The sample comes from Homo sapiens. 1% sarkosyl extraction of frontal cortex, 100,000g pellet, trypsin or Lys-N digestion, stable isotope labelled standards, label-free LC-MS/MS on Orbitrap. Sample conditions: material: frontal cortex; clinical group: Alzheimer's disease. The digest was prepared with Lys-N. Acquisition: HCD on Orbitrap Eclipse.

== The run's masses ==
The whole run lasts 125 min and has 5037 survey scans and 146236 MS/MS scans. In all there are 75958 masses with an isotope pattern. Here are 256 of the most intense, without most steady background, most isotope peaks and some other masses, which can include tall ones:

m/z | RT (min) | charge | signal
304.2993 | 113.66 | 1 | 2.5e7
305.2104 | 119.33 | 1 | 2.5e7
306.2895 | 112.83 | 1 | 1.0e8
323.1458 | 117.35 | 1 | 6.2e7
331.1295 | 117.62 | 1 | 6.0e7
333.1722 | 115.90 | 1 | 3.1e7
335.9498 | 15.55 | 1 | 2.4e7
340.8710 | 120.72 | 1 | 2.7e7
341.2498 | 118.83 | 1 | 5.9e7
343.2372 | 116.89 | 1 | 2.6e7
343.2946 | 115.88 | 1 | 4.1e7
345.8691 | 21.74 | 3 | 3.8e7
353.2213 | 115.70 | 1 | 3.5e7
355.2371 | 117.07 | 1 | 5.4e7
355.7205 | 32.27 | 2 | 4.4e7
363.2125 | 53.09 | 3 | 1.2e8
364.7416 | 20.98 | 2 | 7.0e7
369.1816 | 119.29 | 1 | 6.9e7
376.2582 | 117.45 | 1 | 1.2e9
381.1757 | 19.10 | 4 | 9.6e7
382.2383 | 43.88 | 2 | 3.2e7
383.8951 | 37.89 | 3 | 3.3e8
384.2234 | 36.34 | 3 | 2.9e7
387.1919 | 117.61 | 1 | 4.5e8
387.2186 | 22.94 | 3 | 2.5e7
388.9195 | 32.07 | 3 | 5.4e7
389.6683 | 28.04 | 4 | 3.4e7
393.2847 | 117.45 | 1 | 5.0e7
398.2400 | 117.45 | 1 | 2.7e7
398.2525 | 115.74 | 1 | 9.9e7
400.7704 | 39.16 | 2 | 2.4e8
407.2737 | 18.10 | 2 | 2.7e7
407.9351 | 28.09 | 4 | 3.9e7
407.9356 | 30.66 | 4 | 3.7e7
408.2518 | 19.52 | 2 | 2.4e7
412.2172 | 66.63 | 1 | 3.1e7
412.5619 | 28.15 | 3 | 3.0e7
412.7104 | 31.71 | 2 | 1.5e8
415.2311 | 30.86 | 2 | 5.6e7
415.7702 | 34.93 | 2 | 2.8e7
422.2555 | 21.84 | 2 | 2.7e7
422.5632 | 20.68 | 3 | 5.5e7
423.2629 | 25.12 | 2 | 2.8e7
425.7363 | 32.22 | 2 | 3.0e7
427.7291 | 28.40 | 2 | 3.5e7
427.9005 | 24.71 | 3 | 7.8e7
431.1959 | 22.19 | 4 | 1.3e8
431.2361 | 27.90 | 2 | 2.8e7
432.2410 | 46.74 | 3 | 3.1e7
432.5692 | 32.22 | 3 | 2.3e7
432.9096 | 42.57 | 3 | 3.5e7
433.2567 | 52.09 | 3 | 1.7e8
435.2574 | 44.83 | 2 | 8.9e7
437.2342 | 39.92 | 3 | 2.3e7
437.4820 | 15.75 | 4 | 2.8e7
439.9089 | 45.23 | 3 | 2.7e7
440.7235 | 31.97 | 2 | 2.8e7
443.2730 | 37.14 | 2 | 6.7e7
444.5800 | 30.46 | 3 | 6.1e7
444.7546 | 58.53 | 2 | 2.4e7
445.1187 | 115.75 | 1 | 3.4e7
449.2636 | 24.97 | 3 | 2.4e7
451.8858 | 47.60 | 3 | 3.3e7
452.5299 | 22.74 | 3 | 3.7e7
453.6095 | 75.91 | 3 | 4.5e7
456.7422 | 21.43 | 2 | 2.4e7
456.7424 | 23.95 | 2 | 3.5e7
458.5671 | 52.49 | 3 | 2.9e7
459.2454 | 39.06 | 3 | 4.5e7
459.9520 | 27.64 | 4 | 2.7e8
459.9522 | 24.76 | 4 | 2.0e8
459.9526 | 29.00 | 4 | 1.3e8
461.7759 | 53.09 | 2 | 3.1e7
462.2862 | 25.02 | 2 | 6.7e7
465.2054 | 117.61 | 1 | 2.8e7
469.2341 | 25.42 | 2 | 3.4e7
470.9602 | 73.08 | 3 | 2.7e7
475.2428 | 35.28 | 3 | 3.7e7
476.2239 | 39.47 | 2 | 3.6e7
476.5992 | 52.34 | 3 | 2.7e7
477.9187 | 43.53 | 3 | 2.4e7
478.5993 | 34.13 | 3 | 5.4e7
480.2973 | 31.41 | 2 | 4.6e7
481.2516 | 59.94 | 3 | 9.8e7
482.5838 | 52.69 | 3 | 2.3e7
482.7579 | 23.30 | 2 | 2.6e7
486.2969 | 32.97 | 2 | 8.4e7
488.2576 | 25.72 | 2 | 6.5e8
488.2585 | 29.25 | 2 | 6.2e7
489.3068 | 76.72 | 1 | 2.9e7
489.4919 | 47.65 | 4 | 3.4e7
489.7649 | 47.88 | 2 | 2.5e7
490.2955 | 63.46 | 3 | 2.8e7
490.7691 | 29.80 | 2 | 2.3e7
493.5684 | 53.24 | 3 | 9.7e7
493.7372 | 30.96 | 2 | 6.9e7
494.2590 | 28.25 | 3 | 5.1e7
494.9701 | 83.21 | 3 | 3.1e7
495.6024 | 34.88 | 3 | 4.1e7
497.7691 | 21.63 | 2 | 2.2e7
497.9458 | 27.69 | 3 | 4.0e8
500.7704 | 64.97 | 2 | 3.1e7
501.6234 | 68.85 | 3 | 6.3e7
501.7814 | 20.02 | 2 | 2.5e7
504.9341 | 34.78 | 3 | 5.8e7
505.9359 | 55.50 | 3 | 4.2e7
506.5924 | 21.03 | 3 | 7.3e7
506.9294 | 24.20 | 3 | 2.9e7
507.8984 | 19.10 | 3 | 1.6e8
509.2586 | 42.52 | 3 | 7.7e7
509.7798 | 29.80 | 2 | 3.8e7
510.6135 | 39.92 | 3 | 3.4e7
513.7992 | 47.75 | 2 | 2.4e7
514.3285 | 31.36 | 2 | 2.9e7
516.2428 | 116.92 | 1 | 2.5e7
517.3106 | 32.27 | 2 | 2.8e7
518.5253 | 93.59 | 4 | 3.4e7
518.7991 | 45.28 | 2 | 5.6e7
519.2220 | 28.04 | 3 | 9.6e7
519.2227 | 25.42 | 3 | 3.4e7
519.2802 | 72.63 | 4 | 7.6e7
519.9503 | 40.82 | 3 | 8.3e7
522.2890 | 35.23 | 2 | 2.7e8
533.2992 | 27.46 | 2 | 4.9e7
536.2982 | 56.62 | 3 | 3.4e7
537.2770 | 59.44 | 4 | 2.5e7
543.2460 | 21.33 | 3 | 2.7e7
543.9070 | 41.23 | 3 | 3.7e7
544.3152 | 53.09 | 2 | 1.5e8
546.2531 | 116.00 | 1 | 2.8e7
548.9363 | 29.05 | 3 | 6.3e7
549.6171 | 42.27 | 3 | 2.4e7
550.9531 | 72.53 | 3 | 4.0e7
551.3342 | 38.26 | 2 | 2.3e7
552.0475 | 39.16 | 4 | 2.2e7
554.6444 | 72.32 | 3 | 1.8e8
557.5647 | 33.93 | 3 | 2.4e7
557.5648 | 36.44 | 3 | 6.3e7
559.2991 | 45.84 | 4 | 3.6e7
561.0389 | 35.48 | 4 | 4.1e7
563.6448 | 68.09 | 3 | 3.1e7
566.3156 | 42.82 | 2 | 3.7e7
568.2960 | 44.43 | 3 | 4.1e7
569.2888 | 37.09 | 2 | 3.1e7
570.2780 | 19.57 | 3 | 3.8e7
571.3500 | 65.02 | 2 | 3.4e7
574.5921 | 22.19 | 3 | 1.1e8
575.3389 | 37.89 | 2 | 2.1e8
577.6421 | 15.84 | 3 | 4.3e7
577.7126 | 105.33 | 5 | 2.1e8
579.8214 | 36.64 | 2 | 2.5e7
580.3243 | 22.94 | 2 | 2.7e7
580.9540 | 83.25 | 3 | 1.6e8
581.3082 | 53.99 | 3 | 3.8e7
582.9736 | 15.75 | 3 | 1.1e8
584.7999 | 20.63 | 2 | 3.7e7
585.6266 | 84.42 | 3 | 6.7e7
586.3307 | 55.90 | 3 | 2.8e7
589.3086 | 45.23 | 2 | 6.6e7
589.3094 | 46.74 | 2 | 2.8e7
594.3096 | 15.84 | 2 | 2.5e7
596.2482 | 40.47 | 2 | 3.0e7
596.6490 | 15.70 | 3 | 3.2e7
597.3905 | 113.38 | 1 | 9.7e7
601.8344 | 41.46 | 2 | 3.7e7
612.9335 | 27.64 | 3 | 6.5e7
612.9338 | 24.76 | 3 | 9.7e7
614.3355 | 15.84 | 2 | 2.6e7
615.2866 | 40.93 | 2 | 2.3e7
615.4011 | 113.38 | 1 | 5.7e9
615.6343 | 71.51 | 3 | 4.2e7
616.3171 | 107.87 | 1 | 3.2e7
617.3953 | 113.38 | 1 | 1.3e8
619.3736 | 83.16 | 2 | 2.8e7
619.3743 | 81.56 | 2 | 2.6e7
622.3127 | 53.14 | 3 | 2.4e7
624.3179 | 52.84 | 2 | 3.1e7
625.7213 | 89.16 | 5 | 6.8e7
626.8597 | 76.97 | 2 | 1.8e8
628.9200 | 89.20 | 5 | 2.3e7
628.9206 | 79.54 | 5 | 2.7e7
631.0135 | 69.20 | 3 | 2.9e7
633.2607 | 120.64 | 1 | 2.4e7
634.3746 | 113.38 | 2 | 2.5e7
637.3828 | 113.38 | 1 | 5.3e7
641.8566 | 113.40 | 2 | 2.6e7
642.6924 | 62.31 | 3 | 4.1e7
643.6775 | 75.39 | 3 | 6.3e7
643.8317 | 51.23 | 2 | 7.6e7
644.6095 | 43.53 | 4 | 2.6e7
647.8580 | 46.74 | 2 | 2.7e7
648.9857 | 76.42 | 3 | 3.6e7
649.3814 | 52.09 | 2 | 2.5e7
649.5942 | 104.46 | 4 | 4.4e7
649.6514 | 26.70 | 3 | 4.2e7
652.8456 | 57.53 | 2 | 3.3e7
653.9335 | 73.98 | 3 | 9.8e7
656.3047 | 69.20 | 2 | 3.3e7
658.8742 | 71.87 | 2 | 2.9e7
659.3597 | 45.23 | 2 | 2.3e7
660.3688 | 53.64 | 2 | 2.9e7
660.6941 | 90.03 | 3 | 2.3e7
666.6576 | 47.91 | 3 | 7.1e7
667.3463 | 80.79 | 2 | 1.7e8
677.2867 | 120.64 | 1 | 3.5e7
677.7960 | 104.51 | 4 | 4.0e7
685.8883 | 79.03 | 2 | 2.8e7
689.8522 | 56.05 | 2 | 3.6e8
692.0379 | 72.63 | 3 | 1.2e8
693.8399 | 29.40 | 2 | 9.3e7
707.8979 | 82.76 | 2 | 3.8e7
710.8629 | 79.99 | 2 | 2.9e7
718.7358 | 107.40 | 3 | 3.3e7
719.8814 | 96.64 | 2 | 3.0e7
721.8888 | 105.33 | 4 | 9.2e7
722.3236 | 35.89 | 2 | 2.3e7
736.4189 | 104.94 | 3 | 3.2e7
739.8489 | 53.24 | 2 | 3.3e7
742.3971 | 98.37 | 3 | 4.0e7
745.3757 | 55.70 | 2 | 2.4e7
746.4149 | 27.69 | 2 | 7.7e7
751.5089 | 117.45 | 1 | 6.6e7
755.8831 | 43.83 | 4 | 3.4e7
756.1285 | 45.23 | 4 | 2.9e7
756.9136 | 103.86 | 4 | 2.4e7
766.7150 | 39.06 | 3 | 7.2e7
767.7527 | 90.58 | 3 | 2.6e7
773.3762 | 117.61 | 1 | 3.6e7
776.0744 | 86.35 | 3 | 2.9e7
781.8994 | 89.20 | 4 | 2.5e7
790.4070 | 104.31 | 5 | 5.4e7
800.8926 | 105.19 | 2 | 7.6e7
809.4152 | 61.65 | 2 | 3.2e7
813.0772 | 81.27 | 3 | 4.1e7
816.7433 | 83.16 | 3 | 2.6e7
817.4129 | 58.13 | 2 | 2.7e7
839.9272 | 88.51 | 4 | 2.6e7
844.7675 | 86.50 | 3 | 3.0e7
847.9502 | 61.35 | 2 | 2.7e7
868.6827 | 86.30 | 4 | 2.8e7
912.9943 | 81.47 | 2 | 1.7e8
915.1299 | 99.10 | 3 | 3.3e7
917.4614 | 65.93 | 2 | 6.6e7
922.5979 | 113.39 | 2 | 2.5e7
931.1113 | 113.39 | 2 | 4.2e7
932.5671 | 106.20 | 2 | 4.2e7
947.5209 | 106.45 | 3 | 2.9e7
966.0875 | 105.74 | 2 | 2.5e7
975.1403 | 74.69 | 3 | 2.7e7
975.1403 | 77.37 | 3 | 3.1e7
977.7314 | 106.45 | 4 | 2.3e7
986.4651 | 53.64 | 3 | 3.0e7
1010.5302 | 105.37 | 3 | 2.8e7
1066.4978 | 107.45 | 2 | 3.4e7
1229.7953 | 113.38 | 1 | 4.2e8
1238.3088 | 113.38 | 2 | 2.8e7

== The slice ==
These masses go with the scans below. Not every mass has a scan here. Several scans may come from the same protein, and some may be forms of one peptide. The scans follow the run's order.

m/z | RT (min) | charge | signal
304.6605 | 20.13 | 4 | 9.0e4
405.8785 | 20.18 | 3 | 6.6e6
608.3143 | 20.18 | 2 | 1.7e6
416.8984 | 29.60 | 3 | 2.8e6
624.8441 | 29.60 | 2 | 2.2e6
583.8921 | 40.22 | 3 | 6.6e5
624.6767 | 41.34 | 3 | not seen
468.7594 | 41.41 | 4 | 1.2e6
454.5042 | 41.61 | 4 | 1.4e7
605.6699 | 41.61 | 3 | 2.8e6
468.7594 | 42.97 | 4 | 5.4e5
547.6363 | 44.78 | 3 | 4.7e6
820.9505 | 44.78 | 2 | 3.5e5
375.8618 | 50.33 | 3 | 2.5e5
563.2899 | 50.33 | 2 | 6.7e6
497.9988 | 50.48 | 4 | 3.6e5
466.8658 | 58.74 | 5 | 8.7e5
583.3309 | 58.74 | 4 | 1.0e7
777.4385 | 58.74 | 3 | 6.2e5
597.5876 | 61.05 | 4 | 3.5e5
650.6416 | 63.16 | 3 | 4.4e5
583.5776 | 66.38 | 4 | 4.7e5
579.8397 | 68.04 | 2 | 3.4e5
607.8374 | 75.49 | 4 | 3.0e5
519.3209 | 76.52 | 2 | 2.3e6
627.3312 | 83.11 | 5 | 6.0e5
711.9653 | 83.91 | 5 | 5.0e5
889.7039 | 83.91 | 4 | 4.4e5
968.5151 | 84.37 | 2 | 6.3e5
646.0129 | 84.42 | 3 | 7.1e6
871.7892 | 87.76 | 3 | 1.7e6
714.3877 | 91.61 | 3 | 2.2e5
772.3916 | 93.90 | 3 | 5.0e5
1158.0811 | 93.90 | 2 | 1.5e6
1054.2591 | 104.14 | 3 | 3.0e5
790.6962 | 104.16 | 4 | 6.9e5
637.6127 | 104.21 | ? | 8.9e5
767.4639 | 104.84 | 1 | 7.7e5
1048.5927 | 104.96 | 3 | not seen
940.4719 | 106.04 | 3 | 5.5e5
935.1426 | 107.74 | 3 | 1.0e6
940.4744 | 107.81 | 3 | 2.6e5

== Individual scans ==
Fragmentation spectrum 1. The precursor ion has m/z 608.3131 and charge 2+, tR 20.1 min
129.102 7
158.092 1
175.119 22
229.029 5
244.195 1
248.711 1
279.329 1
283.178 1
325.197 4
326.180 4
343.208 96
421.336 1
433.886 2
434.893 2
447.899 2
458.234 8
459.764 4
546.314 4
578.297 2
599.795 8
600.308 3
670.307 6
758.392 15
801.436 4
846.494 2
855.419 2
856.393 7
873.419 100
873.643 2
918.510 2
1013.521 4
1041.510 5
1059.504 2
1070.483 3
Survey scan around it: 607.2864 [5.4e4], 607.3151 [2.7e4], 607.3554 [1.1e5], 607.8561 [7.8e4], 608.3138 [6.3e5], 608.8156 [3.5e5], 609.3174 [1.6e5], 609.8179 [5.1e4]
What each peak is:
175.12	y1 +R
343.21	y3 +PA
458.23	y4 +D
670.31	y6 +PD
546.31	b4
758.39	b6 +PD
873.42	b7 +D
1041.51	b9 +PA
158.09	y1-NH3
325.20	y3-H2O
326.18	y3-NH3
856.39	b7-NH3
599.80	p-NH3++
Putative IDs:
* KNFRPDDPAR (90%)

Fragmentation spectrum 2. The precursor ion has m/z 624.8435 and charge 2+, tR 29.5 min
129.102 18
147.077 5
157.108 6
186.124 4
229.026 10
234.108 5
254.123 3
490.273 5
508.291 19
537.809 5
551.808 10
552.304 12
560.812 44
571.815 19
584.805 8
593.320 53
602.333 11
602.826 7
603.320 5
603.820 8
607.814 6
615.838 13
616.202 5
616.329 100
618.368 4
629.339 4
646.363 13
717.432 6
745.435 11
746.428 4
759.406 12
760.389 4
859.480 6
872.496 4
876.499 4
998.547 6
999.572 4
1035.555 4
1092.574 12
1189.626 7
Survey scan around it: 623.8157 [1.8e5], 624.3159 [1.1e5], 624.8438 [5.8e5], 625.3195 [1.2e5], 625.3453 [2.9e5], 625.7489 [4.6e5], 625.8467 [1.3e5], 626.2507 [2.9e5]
What each peak is:
147.08	y1 +Q
234.11	y2 +S
603.32	y5 +VNR
759.41	y7 +GV
872.50	y8 +I
1035.56	y9 +Y
1092.57	y10 +G
490.27	b4
646.36	b6 +GV
745.44	b7 +V
859.48	b8 +N
508.29	b9++ +R
551.81	b10++ +S
629.34	b6-NH3
998.55	b9-NH3
618.37	a6
615.84	p-H2O++
616.33	p-NH3++
Putative IDs:
* RGYIGVVNRSQ (99%)

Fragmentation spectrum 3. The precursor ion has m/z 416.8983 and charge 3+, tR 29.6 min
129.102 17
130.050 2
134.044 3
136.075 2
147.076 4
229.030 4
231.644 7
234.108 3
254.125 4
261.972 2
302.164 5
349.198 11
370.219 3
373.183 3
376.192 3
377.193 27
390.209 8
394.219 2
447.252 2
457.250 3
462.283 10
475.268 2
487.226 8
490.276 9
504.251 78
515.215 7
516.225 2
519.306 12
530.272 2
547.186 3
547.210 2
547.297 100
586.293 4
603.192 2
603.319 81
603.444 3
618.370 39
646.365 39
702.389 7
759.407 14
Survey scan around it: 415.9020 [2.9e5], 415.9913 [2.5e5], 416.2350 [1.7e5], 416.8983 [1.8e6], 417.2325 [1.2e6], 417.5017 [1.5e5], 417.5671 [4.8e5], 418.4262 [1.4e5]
The same neutral mass as scan 2, at another charge and at about the same time. The peaks in common include scan 2's b4, b6, y1, y2, y5 and y7.
What each peak is:
147.08	y1 +Q
234.11	y2 +S
390.21	y3 +R
504.25	y4 +N
603.32	y5 +V
302.16	y5++
702.39	y6 +V
759.41	y7 +G
377.19	b3 +RGY
490.28	b4 +I
547.30	b5 +G
646.37	b6 +V
130.05	y1-NH3
373.18	y3-NH3
487.23	y4-NH3
586.29	y5-NH3
530.27	b5-NH3
349.20	a3
462.28	a4
519.31	a5
618.37	a6
370.22	int VNR
457.25	int VNRS
136.08	immonium Y
Putative IDs:
* RGYIGVVNRSQ (99%)

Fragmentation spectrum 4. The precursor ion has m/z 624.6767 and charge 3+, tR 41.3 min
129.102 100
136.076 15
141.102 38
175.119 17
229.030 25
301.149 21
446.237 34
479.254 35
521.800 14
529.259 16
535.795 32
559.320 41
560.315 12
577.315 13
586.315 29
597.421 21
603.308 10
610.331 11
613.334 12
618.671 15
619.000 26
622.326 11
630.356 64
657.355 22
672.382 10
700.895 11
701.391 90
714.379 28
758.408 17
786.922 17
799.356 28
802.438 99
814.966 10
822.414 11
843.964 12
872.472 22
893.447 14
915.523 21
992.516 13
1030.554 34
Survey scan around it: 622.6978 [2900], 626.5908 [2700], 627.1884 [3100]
What each peak is:
175.12	y1 +R
446.24	y4 +AAE
559.32	y5 +L
630.36	y6 +A
701.39	y7 +A
802.44	y8 +T
915.52	y9 +I
1030.55	y10 +D
672.38	y12++ +K(+57.02)K
700.90	y13++ +G
758.41	y14++ +D
814.97	y15++ +I
872.47	y16++ +D
529.26	b5
714.38	b6 +K(+57.02)
479.25	b8++ +KD
535.80	b9++ +I
586.32	b10++ +T
657.36	b12++ +AA
613.33	y6-NH3
577.32	b10-H2O++
618.67	p-H2O+++
619.00	p-NH3+++
Putative IDs:
* KDIDGK(+57.02)KDITAALAAER (55%)
* KDID(+57.02)GKKDITAALAAER (10%)
* KDIDGKK(+57.02)DITAALAAER (5%)

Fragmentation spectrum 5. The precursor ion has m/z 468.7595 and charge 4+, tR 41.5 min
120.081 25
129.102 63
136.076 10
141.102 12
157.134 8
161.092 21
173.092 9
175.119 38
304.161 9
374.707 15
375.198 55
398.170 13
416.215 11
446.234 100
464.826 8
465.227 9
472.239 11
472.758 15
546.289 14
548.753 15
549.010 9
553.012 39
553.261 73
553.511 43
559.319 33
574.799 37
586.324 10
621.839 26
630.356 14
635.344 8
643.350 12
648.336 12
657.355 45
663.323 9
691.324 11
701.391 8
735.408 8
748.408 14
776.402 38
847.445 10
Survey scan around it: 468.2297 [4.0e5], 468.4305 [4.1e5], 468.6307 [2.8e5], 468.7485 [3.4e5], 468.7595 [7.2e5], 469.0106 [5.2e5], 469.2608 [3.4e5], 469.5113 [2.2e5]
What each peak is:
175.12	y1 +R
304.16	y2 +E
375.20	y3 +A
446.23	y4 +A
559.32	y5 +L
630.36	y6 +A
701.39	y7 +A
472.24	b4
586.32	b10++
621.84	b11++ +A
657.36	b12++ +A
Putative IDs:
* KDIDGK(+57.02)KDITAALAAER (45%)
* KD(+57.02)IDGKKDITAALAAER (10%)
* KDID(+57.02)GKKDITAALAAER (10%)

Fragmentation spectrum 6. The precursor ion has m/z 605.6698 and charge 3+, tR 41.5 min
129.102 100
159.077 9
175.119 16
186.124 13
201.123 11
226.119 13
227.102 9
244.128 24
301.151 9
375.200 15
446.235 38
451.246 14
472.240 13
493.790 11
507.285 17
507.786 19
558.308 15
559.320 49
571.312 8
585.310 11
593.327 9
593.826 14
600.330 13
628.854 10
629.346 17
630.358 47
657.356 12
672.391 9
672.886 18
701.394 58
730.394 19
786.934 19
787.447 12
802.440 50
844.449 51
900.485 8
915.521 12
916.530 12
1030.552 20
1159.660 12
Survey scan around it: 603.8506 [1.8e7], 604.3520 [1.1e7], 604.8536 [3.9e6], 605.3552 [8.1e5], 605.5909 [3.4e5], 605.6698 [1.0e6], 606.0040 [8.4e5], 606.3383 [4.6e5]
What each peak is:
175.12	y1 +R
375.20	y3 +AE
446.24	y4 +A
559.32	y5 +L
630.36	y6 +A
701.39	y7 +A
802.44	y8 +T
915.52	y9 +I
1030.55	y10 +D
672.39	y13++ +GKK
244.13	b2 +KD
472.24	b4 +ID
657.36	b6 +GK
900.49	b8 +KD
507.29	b9++ +I
593.33	b11++ +TA
628.85	b12++ +A
571.31	y11-NH3++
226.12	b2-H2O
227.10	b2-NH3
186.12	int GK
301.15	int DGK
507.79	b9++ isotope
916.53	y9 isotope
Putative IDs:
* KDIDGKKDITAALAAER (99%)

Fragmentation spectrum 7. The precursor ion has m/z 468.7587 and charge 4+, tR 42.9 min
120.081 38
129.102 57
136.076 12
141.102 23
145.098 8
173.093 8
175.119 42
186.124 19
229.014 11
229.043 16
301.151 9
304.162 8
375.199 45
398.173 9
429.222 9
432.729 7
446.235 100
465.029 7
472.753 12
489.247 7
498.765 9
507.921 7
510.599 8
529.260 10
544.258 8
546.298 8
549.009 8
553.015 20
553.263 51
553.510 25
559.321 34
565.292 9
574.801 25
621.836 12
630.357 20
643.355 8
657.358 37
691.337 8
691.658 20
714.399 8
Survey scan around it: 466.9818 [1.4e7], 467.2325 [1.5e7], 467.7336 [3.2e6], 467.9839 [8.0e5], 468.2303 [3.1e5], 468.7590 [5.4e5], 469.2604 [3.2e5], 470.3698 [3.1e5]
What each peak is:
175.12	y1 +R
304.16	y2 +E
375.20	y3 +A
446.24	y4 +A
559.32	y5 +L
630.36	y6 +A
186.12	b1 +(+57.02)-K
301.15	b2 +D
529.26	b4 +ID
621.84	b11++
657.36	b12++ +A
145.10	int TA-CO
173.09	int TA
Putative IDs:
* (+57.02)-KDIDGKKDITAALAAER (35%)
* KD(+57.02)IDGKKDITAALAAER (25%)
* K(+57.02)DIDGKKDITAALAAER (15%)

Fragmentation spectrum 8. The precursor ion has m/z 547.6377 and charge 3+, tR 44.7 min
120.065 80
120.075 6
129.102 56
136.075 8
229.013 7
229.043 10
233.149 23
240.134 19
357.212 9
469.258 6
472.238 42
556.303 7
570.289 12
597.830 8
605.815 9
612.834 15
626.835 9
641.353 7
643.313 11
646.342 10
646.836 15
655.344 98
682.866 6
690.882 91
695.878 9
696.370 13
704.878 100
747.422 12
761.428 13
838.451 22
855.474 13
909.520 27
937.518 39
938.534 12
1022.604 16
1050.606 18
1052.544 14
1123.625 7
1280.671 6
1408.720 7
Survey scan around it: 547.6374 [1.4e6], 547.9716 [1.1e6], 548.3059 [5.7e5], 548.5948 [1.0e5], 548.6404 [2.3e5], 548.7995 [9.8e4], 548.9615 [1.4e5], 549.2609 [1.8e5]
What each peak is:
120.07	y1 +T
233.15	y2 +I
357.21	b3 +KEV
472.24	b4 +D
570.29	b10++
626.84	b11++ +I
655.34	b12++ +G
704.88	b13++ +V
761.43	b14++ +I
240.13	b2-H2O
646.34	b12-H2O++
646.84	b12-NH3++
695.88	b13-H2O++
696.37	b13-NH3++
Putative IDs:
* KEVDPQGQRTIGVIT (99%)

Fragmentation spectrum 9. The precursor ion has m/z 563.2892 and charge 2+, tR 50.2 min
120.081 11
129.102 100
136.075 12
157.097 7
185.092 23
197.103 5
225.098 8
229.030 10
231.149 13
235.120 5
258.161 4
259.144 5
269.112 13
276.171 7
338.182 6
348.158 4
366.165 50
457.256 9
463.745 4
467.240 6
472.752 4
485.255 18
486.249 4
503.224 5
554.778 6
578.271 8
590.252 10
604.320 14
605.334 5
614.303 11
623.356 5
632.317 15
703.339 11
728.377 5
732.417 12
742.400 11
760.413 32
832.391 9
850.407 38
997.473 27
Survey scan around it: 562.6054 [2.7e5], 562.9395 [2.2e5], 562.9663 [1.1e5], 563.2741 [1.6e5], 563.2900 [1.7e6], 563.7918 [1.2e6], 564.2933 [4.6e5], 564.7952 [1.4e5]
What each peak is:
269.11	y2 +SY
366.17	y3 +P
503.22	y4 +H
590.25	y5 +S
703.34	y6 +L
850.41	y7 +F
997.47	y8 +F
276.17	b2 +KF
623.36	b5 +FLS
760.41	b6 +H
472.75	b8++ +PS
348.16	y3-H2O
832.39	y7-H2O
258.16	b2-H2O
259.14	b2-NH3
742.40	b6-H2O
463.75	b8-H2O++
732.42	a6
554.78	p-NH3++
157.10	int PS-CO
185.09	int PS
197.10	int SH-CO
225.10	int SH
235.12	int HP
338.18	int LSH
120.08	immonium F
136.08	immonium Y
Putative IDs:
* KFFLSHPSY (99%)

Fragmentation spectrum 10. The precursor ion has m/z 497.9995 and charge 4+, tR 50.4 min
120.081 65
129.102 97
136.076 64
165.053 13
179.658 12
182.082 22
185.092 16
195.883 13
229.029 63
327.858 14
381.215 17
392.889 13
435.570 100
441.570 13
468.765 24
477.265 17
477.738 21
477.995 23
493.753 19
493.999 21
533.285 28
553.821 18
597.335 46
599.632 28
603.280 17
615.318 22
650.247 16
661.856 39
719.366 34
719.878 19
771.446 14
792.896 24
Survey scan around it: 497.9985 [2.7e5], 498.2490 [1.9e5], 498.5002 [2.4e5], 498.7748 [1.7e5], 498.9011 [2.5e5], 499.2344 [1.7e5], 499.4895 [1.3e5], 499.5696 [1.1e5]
What each peak is:
182.08	y1 +Y
468.77	y7++
533.29	y8++ +E
597.34	y9++ +K
661.86	y10++ +E
441.57	y10+++
719.37	y11++ +D
792.90	y12++ +F
650.25	b5-NH3
120.08	immonium F
136.08	immonium Y
Putative IDs:
* KM(+15.99)EFDEKELRREISY (99%)

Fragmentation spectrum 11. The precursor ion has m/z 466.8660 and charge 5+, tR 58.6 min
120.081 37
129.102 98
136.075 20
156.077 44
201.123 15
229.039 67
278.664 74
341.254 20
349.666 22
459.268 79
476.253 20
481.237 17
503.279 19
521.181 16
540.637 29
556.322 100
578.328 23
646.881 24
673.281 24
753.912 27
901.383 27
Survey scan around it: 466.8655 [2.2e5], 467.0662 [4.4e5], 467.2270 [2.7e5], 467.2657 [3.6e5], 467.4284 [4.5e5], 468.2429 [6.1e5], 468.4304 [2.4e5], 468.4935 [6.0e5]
What each peak is:
459.27	y4
556.32	y5 +P
278.66	y5++
753.91	y13++
540.64	y14+++ +L
341.25	b3 +KVL
Putative IDs:
* KVLNQQLTNHIRDTLPGLRN (90%)

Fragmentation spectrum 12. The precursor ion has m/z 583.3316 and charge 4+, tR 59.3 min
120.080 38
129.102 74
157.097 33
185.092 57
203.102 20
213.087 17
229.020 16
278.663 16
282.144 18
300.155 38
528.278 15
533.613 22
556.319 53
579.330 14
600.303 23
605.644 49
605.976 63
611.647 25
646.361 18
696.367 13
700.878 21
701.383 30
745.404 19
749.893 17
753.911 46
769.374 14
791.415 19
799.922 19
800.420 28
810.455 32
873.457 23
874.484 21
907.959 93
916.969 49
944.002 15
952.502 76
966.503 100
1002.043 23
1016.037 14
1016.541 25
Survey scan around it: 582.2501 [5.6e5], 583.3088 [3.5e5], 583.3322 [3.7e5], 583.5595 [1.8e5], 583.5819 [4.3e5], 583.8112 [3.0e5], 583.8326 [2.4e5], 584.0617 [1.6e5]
The same neutral mass as scan 11, in a different charge state. Recurring here: scan 11's y5, y5++ and y13++.
What each peak is:
556.32	y5
278.66	y5++
646.36	y11++
753.91	y13++ +TN
810.46	y14++ +L
874.48	y15++ +Q
745.40	y13-NH3++
Putative IDs:
* KVLNQQLTNHIRDTLPGLRN (90%)

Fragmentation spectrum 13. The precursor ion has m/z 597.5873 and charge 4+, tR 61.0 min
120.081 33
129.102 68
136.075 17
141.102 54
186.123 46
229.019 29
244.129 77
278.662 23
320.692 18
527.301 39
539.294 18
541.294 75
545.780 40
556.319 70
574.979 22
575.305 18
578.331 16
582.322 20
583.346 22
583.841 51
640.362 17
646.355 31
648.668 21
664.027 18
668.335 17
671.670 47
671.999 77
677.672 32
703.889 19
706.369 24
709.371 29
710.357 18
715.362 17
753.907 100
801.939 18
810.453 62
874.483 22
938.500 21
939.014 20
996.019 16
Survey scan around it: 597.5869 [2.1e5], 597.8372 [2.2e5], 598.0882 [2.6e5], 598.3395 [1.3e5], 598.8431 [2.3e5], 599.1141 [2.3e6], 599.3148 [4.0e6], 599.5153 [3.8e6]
What each peak is:
556.32	y5
278.66	y5++
646.36	y11++
753.91	y13++ +TN
810.45	y14++ +L
874.48	y15++ +Q
938.50	y16++ +Q
664.03	y17+++ +N
320.69	b5++
539.29	y5-NH3
801.94	y14-NH3++
Putative IDs:
* K(+57.02)VLNQQLTNHIRDTLPGLRN (20%)
* (+57.02)-KVLNQQLTNHIRDTLPGLRN (15%)

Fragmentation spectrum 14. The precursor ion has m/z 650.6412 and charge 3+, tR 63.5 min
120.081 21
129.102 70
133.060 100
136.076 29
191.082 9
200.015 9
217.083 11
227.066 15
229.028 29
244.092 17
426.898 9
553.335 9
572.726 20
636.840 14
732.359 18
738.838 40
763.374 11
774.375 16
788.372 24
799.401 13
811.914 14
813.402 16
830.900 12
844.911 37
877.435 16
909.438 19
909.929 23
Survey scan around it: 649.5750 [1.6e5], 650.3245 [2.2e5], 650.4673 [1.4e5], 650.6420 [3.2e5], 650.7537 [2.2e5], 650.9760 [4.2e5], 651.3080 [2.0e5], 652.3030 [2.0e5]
What each peak is:
133.06	y1 +N
732.36	b6
738.84	b13++
788.37	b14++ +V
844.91	b15++ +L
909.44	b16++ +E
244.09	y2-H2O
799.40	y7-NH3
553.34	b5-CH4SO
217.08	int TD
Putative IDs:
* KLDLM(+15.99)DEGTDARDVLEN (90%)

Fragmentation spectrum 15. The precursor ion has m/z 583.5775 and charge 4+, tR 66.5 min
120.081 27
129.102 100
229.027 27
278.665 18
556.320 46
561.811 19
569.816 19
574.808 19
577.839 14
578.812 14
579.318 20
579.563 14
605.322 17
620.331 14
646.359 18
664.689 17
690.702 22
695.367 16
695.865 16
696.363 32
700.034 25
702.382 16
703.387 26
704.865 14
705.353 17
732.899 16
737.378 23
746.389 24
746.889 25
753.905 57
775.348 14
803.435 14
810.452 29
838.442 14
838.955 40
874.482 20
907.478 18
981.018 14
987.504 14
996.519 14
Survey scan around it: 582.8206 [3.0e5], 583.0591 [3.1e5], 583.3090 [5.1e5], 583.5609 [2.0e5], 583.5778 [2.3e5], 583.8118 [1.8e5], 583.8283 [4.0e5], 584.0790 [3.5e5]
Compared with scan 12, this peptide measures about 0.98 Da heavier. Recurring here: scan 12's y5, y5++, y11++, y13++, y14++ and y15++.
What each peak is:
556.32	y5
278.67	y5++
577.84	y10++
646.36	y11++ +H
703.39	y12++ +N
753.91	y13++ +T
810.45	y14++ +L
874.48	y15++ +Q
987.50	y17-NH3++
695.37	b6-NH3
579.32	p-NH3++++
579.56	p-NH3++++ isotope
Putative IDs:
* KVLN(+0.98)QQLTNHIRDTLPGLRN (55%)
* KVLNQ(+0.98)QLTNHIRDTLPGLRN (20%)

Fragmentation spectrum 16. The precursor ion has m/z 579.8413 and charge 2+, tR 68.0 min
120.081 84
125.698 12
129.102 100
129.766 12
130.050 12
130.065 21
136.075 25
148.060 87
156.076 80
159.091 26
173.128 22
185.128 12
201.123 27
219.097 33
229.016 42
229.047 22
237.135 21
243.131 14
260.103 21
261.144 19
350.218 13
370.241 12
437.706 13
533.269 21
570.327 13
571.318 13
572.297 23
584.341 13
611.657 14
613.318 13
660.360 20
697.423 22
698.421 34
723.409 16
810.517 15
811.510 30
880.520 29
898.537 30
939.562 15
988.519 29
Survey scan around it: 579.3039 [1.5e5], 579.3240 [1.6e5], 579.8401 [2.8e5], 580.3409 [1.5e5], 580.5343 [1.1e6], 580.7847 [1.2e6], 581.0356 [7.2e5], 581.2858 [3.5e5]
What each peak is:
148.06	y1 +E
261.14	y2 +I
370.24	b3 +KLQ
698.42	b6 +SQL
811.51	b7 +L
898.54	b8 +S
130.05	y1-H2O
243.13	y2-H2O
880.52	b8-H2O
571.32	p-NH3++
Putative IDs:
* KLQSQLLSIE (60%)
* KLQSQLLSLE (40%)

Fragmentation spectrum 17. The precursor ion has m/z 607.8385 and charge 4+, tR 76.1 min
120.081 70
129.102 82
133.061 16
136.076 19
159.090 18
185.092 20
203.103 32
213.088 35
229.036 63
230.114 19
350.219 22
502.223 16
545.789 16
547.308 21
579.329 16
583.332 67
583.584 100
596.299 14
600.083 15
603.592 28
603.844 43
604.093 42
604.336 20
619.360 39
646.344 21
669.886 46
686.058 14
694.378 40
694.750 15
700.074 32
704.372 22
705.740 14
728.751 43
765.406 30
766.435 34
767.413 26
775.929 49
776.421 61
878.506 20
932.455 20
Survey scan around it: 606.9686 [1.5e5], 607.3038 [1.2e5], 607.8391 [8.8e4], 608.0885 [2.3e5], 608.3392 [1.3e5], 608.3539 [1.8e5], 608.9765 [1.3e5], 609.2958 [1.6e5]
What each peak is:
547.31	y5
694.38	y6 +F
765.41	y7 +A
878.51	y8 +L
545.79	y10++ +PD
767.41	y21+++
619.36	b11++
669.89	b12++ +T
775.93	b14++ +PD
129.10	y1-H2O
603.59	p-NH3++++
120.08	immonium F
603.84	p-NH3++++ isotope
604.09	p-NH3++++ 2nd isotope
Putative IDs:
* KNIHGIRTGLFTPDLAFEATVK (90%)

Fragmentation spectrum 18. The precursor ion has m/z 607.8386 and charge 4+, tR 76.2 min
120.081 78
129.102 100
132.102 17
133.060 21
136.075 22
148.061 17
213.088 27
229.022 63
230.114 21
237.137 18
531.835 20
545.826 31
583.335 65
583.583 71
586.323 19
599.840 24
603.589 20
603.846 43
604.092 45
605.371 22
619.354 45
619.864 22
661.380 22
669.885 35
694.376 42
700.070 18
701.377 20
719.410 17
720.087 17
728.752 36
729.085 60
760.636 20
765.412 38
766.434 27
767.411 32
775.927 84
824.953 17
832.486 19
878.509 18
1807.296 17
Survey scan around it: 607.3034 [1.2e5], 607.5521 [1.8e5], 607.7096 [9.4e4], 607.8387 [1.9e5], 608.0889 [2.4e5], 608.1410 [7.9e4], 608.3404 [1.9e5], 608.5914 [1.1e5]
Same precursor as scan 17 and at about the same time. The peaks in common include scan 17's b11++, b12++, b14++, y6, y7, y8 and y21+++.
What each peak is:
694.38	y6
765.41	y7 +A
878.51	y8 +L
767.41	y21+++
545.83	b10++
619.35	b11++ +F
669.89	b12++ +T
775.93	b14++ +PD
129.10	y1-H2O
661.38	b12-NH3++
603.59	p-NH3++++
120.08	immonium F
Putative IDs:
* KNIHGIRTGLFTPDLAFEATVK (90%)

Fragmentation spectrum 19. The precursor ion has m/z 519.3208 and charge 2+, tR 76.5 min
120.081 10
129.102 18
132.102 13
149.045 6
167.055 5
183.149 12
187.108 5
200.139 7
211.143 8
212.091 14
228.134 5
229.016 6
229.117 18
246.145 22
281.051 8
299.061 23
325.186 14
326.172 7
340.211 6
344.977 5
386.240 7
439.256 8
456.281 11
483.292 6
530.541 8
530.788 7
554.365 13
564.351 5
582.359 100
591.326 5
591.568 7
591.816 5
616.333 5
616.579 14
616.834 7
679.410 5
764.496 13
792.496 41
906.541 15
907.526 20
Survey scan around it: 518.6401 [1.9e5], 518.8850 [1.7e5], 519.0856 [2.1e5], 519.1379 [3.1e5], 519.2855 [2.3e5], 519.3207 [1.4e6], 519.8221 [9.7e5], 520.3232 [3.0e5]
What each peak is:
132.10	y1 +L
246.15	y2 +N
456.28	y4 +PI
386.24	b4
483.29	b5 +P
582.36	b6 +V
679.41	b7 +P
340.21	b7++
792.50	b8 +I
906.54	b9 +N
228.13	y2-H2O
229.12	y2-NH3
439.26	y4-NH3
564.35	b6-H2O
554.37	a6
183.15	int PI-CO
211.14	int PI
325.19	int PIN
Putative IDs:
* KGISPVPINL (99%)

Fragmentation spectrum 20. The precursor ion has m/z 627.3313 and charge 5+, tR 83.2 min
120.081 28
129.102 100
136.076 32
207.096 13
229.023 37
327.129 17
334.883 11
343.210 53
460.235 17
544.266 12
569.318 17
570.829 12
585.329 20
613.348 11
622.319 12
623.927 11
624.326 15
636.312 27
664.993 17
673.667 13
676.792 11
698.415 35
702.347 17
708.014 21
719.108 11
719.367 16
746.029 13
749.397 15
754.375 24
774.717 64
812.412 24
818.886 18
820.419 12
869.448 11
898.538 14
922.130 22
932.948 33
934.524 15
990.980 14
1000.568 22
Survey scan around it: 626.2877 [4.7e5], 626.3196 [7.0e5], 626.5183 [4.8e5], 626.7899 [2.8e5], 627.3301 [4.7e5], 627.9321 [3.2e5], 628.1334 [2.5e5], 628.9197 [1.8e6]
What each peak is:
343.21	y3 +PAR
544.27	y9++
460.24	y11+++ +YK
754.38	y12++ +E
818.89	y13++ +E
932.95	y15++ +EV
664.99	y16+++ +K
708.01	y17+++ +E
774.72	y19+++ +SI
812.41	y20+++ +L
585.33	b5
698.42	b6 +L
898.54	b8 +LS
570.83	b10++ +IE
623.93	p-NH3^5
120.08	immonium F
136.08	immonium Y
Putative IDs:
* KLQSQLLSIEKEVEEYKNFRPDDPAR (90%)

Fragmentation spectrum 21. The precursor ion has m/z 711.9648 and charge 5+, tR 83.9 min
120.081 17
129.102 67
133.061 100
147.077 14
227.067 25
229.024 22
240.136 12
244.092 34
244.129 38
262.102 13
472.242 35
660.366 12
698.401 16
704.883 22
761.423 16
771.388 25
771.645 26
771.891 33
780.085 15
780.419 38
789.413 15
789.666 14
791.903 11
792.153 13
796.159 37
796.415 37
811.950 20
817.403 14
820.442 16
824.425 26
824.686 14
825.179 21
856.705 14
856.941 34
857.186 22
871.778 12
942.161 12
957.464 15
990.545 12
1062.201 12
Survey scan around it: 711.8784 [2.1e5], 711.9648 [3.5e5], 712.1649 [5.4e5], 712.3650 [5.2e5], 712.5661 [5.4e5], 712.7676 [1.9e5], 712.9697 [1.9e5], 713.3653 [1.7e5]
Relative to scan 8, the neutral mass is about 1914.90 Da heavier. Recurring here: that scan's b4, b13++ and b14++.
What each peak is:
133.06	y1 +N
262.10	y2 +E
472.24	b4
704.88	b13++
761.42	b14++ +I
811.95	b15++ +T
660.37	b18+++ +KLD
780.09	b21+++ +LMD
244.09	y2-H2O
240.14	b2-H2O
780.42	b21+++ isotope
Putative IDs:
* KEVDPQGQRTIGVITKLDLMDEGTDARDVLEN (90%)

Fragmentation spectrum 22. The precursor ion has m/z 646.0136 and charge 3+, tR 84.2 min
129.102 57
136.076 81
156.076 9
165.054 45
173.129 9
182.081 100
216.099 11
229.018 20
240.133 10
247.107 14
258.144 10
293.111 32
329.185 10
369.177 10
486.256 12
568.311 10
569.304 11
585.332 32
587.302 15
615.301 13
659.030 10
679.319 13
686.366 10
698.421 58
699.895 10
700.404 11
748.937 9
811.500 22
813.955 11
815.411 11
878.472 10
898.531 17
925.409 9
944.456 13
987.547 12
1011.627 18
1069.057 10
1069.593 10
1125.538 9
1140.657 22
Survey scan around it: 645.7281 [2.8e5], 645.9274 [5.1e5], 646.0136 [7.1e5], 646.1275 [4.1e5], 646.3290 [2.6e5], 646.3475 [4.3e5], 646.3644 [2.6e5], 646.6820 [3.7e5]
Against scan 20, this peptide measures about 1196.60 Da lighter. The peaks in common include scan 20's b5, b6 and b8.
What each peak is:
182.08	y1 +Y
925.41	y7
1125.54	y9 +SI
585.33	b5
698.42	b6 +L
811.50	b7 +L
898.53	b8 +S
1011.63	b9 +I
1140.66	b10 +E
748.94	b13++ +KEV
293.11	y2-H2O
568.31	b5-NH3
216.10	int QS
240.13	int EK-H2O
258.14	int EK
486.26	int EKEV
136.08	immonium Y
Putative IDs:
* KLQSQLLSIEKEVEEY (60%)
* KLQSQLLSLEKEVEEY (40%)

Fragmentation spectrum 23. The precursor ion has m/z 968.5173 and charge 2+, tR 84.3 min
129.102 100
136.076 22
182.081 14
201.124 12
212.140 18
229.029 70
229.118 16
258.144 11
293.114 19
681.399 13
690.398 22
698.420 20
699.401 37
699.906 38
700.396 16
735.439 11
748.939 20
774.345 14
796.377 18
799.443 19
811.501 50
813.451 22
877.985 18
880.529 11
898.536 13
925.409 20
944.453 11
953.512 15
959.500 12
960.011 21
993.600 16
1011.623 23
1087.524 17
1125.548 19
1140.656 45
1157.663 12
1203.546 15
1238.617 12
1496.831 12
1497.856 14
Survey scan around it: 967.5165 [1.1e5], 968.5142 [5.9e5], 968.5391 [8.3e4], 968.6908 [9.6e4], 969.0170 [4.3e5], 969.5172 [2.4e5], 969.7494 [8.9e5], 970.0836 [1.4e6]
What each peak is:
182.08	y1 +Y
796.38	y6
925.41	y7 +E
1125.55	y9 +SI
1238.62	y10 +L
698.42	b6
811.50	b7 +L
898.54	b8 +S
1011.62	b9 +I
1140.66	b10 +E
699.40	b12++ +KE
748.94	b13++ +V
813.45	b14++ +E
877.99	b15++ +E
293.11	y2-H2O
681.40	b6-NH3
880.53	b8-H2O
993.60	b9-H2O
690.40	b12-H2O++
959.50	p-H2O++
960.01	p-NH3++
201.12	int LS
229.12	int EV
258.14	int EK
136.08	immonium Y
699.91	b12++ isotope
Putative IDs:
* KLQSQLLSIEKEVEEY (60%)
* KLQSQLLSLEKEVEEY (40%)

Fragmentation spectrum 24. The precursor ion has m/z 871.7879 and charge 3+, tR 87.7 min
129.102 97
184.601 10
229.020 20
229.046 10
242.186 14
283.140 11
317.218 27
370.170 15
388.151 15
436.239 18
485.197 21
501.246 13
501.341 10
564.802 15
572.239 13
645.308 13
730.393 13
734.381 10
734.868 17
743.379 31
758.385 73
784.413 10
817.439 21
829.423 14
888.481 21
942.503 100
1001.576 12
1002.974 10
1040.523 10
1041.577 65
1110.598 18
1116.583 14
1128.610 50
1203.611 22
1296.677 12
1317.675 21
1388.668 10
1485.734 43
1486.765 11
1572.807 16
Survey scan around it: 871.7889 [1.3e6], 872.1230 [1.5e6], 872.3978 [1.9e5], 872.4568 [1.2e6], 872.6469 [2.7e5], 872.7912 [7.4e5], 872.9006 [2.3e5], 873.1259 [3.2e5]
What each peak is:
317.22	y3 +KVA
501.34	y5 +AL
817.44	y8 +NSD
888.48	y9 +A
1001.58	y10 +L
1116.58	y11 +D
1203.61	y12 +S
1317.68	y13 +N
1485.73	y15 +PA
743.38	y15++
1572.81	y16 +S
645.31	b5
758.39	b6 +I
436.24	b7++ +L
942.50	b8 +A
1041.58	b9 +V
1128.61	b10 +S
564.80	b10++
1296.68	b12 +PA
734.38	y15-H2O++
734.87	y15-NH3++
1110.60	b10-H2O
730.39	a6
242.19	int LK
283.14	int PAN
370.17	int SPAN
485.20	int PANSD
501.25	int NC(+57.02)LI
Putative IDs:
* KENC(+57.02)LILAVSPANSDLANSDALKVA (99%)

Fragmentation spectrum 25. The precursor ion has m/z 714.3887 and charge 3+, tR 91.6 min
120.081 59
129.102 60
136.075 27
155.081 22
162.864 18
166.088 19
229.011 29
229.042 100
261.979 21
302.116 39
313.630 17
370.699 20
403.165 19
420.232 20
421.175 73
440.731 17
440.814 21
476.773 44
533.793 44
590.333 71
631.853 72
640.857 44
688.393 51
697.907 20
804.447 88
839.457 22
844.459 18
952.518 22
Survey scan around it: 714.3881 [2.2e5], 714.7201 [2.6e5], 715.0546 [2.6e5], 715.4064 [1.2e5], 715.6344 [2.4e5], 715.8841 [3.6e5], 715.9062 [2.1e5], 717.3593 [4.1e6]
What each peak is:
421.18	y4
370.70	b6++
839.46	b7 +V
420.23	b7++
952.52	b8 +L
476.77	b8++
533.79	b9++ +N
590.33	b10++ +L
640.86	b11++ +T
804.45	b14++ +LVD
403.17	y4-H2O
631.85	b11-H2O++
688.39	b12-H2O++
155.08	int PG
302.12	int PGM(+15.99)
136.08	immonium Y
Putative IDs:
* RVYSPHVLNLTLVDLPGM(+15.99)T (85%)

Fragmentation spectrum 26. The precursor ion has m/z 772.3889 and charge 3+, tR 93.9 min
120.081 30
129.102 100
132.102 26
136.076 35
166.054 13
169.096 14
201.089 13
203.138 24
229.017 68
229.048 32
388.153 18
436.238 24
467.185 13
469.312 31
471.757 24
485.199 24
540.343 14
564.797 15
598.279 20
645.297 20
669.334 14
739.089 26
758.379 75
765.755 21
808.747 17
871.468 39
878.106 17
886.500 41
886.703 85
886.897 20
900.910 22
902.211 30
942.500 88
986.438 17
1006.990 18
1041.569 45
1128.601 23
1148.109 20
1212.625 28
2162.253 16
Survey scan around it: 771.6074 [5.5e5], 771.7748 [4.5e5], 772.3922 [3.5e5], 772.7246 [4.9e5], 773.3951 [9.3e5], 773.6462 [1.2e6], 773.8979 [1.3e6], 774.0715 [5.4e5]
Relative to scan 24, the neutral mass is about 298.20 Da lighter. Shared peaks include that scan's b5, b6, b7++, b8, b9, b10 and b10++. Shifted by that mass: that scan's y5 to 203.14 (y2 here).
What each peak is:
132.10	y1 +L
203.14	y2 +A
645.30	b5
758.38	b6 +I
871.47	b7 +L
436.24	b7++
942.50	b8 +A
471.76	b8++
1041.57	b9 +V
1128.60	b10 +S
564.80	b10++
485.20	int PANSD
598.28	int PANSDL
Putative IDs:
* KENC(+57.02)LILAVSPANSDLANSDAL (90%)

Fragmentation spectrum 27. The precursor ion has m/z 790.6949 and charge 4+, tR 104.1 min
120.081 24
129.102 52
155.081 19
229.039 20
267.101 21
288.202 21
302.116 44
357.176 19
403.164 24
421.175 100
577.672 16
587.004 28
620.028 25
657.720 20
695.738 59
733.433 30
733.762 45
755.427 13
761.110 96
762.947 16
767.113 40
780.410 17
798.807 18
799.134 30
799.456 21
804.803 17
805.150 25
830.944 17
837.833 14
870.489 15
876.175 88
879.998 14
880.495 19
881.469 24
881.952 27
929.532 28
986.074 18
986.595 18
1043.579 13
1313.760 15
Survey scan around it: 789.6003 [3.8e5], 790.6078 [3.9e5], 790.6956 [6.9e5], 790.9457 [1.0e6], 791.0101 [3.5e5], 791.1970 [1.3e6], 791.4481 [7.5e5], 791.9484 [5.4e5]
Against scan 25, the neutral mass is about 1018.61 Da heavier. Recurring here: that scan's y4. Shifted by that mass, divided by the ion's charge: scan 25's b6++ to 880.00 (b16++ here), b7++ to 929.53 (b17++ here), b8++ to 986.07 (b18++ here), b14++ to 1313.76 (b24++ here).
What each peak is:
267.10	y2 +M(+15.99)T
421.18	y4 +PG
762.95	b14++
880.00	b16++ +PH
587.00	b16+++
929.53	b17++ +V
620.03	b17+++
986.07	b18++ +L
657.72	b18+++
695.74	b19+++ +N
733.43	b20+++ +L
767.11	b21+++ +T
804.80	b22+++ +L
837.83	b23+++ +V
1313.76	b24++ +D
876.18	b24+++
357.18	y4-CH4SO
403.16	y4-H2O
155.08	int PG
302.12	int PGM(+15.99)
733.76	b20+++ isotope
880.50	b16++ isotope
Putative IDs:
* KGISPVPINLRVYSPHVLNLTLVDLPGM(+15.99)T (90%)

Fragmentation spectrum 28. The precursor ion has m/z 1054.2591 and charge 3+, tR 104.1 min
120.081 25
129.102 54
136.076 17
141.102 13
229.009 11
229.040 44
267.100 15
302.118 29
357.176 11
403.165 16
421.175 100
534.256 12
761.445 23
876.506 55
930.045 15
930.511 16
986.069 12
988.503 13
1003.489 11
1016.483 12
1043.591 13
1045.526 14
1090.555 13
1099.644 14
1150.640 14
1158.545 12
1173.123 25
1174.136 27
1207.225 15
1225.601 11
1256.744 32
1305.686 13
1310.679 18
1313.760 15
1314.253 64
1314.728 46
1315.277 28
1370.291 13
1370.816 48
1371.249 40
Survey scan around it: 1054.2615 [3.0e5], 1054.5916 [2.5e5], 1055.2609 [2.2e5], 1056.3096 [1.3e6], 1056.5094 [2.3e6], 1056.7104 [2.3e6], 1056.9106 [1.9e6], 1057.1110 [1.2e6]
What each peak is:
267.10	y2 +M(+15.99)T
421.18	y4 +PG
534.26	y5 +L
986.07	b18++
1099.64	b20++ +NL
1313.76	b24++
1370.29	b25++ +L
357.18	y4-CH4SO
403.17	y4-H2O
141.10	b3-H2O++
302.12	int PGM(+15.99)
136.08	immonium Y
1314.25	b24++ isotope
Putative IDs:
* KGISPVPINLRVYSPHVLNLTLVDLPGM(+15.99)T isolated at M+1 (55%)

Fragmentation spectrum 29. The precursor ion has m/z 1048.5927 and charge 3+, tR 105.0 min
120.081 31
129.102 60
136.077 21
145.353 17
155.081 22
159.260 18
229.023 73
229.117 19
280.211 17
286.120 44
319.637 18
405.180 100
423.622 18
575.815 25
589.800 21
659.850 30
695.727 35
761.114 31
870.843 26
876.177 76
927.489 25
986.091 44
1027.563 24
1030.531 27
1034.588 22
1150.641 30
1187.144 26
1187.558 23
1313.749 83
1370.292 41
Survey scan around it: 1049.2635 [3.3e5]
Relative to scan 27, this peptide measures about 15.99 Da lighter. The peaks in common include that scan's b18++ and b24++. Moved by the same mass: that scan's y4 to 405.18.
What each peak is:
405.18	y4
986.09	b18++
1313.75	b24++
1370.29	b25++ +L
1034.59	b19-NH3++
286.12	int PGM
136.08	immonium Y
Putative IDs:
* KGISPVPINLRVYSPHVLNLTLVDLPGMT (60%)

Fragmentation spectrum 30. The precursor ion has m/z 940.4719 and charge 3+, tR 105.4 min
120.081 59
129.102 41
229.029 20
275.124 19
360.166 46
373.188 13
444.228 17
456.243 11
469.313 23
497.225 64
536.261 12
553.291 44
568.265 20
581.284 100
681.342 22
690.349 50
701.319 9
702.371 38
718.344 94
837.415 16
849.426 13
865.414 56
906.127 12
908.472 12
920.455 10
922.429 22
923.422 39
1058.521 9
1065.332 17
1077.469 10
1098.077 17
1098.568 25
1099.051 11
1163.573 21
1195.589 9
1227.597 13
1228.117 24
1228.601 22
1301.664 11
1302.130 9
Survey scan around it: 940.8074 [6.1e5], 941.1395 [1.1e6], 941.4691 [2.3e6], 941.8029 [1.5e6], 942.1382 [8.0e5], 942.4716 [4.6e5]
What each peak is:
837.42	y13++
1098.08	b19++
1163.57	b20++ +M
1227.60	b21++ +Q
690.35	y11-H2O++
120.08	immonium F
Putative IDs:
* KVPVGDQPPDIEFQIRDM(+15.99)LMQFVT (50%)
* KVPVGDQPPDIEFQIRDMLM(+15.99)QFVT (10%)

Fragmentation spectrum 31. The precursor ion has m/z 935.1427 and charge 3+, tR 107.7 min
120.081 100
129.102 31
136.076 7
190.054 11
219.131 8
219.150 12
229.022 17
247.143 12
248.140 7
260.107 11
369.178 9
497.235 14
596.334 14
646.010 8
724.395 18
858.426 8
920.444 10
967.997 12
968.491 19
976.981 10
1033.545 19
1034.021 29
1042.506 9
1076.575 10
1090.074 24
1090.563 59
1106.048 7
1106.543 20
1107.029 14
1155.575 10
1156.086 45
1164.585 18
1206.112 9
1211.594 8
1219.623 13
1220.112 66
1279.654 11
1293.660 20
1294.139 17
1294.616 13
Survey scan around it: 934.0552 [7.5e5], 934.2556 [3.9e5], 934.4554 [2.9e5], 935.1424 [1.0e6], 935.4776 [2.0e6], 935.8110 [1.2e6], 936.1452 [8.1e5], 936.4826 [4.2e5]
What each peak is:
219.13	y2 +VT
596.33	b6
724.40	b7 +Q
1033.55	b10 +PPD
968.00	b17++
1090.07	b19++ +ML
1155.58	b20++ +M
1219.62	b21++ +Q
369.18	int PVGD
497.24	int PVGDQ
120.08	immonium F
968.49	b17++ isotope
Putative IDs:
* KVPVGDQPPDIEFQIRDMLMQFVT (90%)

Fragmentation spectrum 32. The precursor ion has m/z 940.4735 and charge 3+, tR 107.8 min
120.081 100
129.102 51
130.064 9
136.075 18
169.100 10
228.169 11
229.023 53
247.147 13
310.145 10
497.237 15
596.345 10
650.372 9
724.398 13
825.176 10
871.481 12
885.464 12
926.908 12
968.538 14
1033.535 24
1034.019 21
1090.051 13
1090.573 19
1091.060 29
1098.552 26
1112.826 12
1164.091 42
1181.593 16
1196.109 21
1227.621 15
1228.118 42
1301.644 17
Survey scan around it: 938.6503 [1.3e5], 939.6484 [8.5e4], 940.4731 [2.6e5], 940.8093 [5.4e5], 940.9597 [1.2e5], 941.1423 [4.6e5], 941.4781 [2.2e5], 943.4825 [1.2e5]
Against scan 31, this peptide measures about 15.99 Da heavier. The peaks in common include that scan's b6, b7, b10 and b19++. Moved by the same mass, divided by the ion's charge: scan 31's b21++ to 1227.62.
What each peak is:
228.17	b2 +KV
596.35	b6
724.40	b7 +Q
1033.54	b10 +PPD
1090.05	b19++
1227.62	b21++ +M(+15.99)Q
497.24	int PVGDQ
120.08	immonium F
1228.12	b21++ isotope
Putative IDs:
* KVPVGDQPPDIEFQIRDMLM(+15.99)QFVT (65%)
* KVPVGDQPPDIEFQIRDM(+15.99)LMQFVT (25%)

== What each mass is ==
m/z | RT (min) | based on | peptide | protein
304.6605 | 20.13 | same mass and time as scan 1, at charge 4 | KNFRPDDPAR | DNM1
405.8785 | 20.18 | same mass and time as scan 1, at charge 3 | KNFRPDDPAR | DNM1
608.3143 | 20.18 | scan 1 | KNFRPDDPAR | DNM1
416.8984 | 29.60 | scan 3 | RGYIGVVNRSQ | DNM1 (or a close relative)
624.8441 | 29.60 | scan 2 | RGYIGVVNRSQ | DNM1 (or a close relative)
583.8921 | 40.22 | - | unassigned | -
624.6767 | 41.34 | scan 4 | KDIDGK(+57.02)KDITAALAAER (uncertain) | DNM1, if the peptide is right
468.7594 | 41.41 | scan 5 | KDIDGK(+57.02)KDITAALAAER (only a guess) | DNM1, if the peptide is right
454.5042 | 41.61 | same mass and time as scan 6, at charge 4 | KDIDGKKDITAALAAER | DNM1
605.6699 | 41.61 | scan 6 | KDIDGKKDITAALAAER | DNM1
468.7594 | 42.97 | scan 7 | (+57.02)-KDIDGKKDITAALAAER (only a guess) | DNM1, if the peptide is right
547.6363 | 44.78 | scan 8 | KEVDPQGQRTIGVIT | DNM1
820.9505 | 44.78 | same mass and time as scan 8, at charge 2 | KEVDPQGQRTIGVIT | DNM1
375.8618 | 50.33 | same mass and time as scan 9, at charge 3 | KFFLSHPSY | DNM1
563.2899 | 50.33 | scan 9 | KFFLSHPSY | DNM1
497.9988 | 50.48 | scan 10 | KM(+15.99)EFDEKELRREISY | DNM1
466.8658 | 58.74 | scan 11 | KVLNQQLTNHIRDTLPGLRN | DNM1
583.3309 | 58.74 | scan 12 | KVLNQQLTNHIRDTLPGLRN | DNM1
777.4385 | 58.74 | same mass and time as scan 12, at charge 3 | KVLNQQLTNHIRDTLPGLRN | DNM1
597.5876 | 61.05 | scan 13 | K(+57.02)VLNQQLTNHIRDTLPGLRN (only a guess) | DNM1, if the peptide is right
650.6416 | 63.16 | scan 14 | KLDLM(+15.99)DEGTDARDVLEN | DNM1 (or a close relative)
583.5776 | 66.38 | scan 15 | KVLN(+0.98)QQLTNHIRDTLPGLRN (uncertain) | DNM1, if the peptide is right
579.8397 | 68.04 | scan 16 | KLQSQLLSIE (I or L uncertain) | DNM1 (or a close relative)
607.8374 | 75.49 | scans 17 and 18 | KNIHGIRTGLFTPDLAFEATVK | a variant or close relative of DNM1
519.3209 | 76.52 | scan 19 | KGISPVPINL | DNM1 (or a close relative)
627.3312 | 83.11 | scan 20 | KLQSQLLSIEKEVEEYKNFRPDDPAR | DNM1
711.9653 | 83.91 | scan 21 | KEVDPQGQRTIGVITKLDLMDEGTDARDVLEN | DNM1
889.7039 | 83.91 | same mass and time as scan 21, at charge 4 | KEVDPQGQRTIGVITKLDLMDEGTDARDVLEN | DNM1
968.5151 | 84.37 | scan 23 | KLQSQLLSIEKEVEEY (I or L uncertain) | DNM1 (or a close relative)
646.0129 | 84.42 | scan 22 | KLQSQLLSIEKEVEEY (I or L uncertain) | DNM1 (or a close relative)
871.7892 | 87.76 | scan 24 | KENC(+57.02)LILAVSPANSDLANSDALKVA | DNM1
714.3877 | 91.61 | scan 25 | RVYSPHVLNLTLVDLPGM(+15.99)T | DNM1
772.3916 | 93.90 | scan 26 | KENC(+57.02)LILAVSPANSDLANSDAL | DNM1
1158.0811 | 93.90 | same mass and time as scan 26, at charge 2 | KENC(+57.02)LILAVSPANSDLANSDAL | DNM1
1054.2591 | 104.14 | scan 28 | KGISPVPINLRVYSPHVLNLTLVDLPGM(+15.99)T isolated at M+1 (uncertain) | DNM1, if the peptide is right
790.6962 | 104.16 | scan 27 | KGISPVPINLRVYSPHVLNLTLVDLPGM(+15.99)T | DNM1
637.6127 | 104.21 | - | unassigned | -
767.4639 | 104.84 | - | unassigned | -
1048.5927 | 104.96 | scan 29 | KGISPVPINLRVYSPHVLNLTLVDLPGMT (uncertain) | DNM1, if the peptide is right
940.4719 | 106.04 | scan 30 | KVPVGDQPPDIEFQIRDM(+15.99)LMQFVT (only a guess) | DNM1, if the peptide is right
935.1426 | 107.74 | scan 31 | KVPVGDQPPDIEFQIRDMLMQFVT | DNM1
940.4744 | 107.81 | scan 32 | KVPVGDQPPDIEFQIRDMLM(+15.99)QFVT (site uncertain) | DNM1

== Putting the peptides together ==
- Scans 1, 2, 3, 6, 8, 9, 10, 11, 12, 14, 16, 17, 18, 19, 20, 21, 22, 23, 24, 25, 26, 27, 31 and 32: 19 peptides of Dynamin-1 (DNM1, Q05193) or of its close relatives. Scans 4, 5, 7, 13, 15, 28, 29 and 30 may belong here too.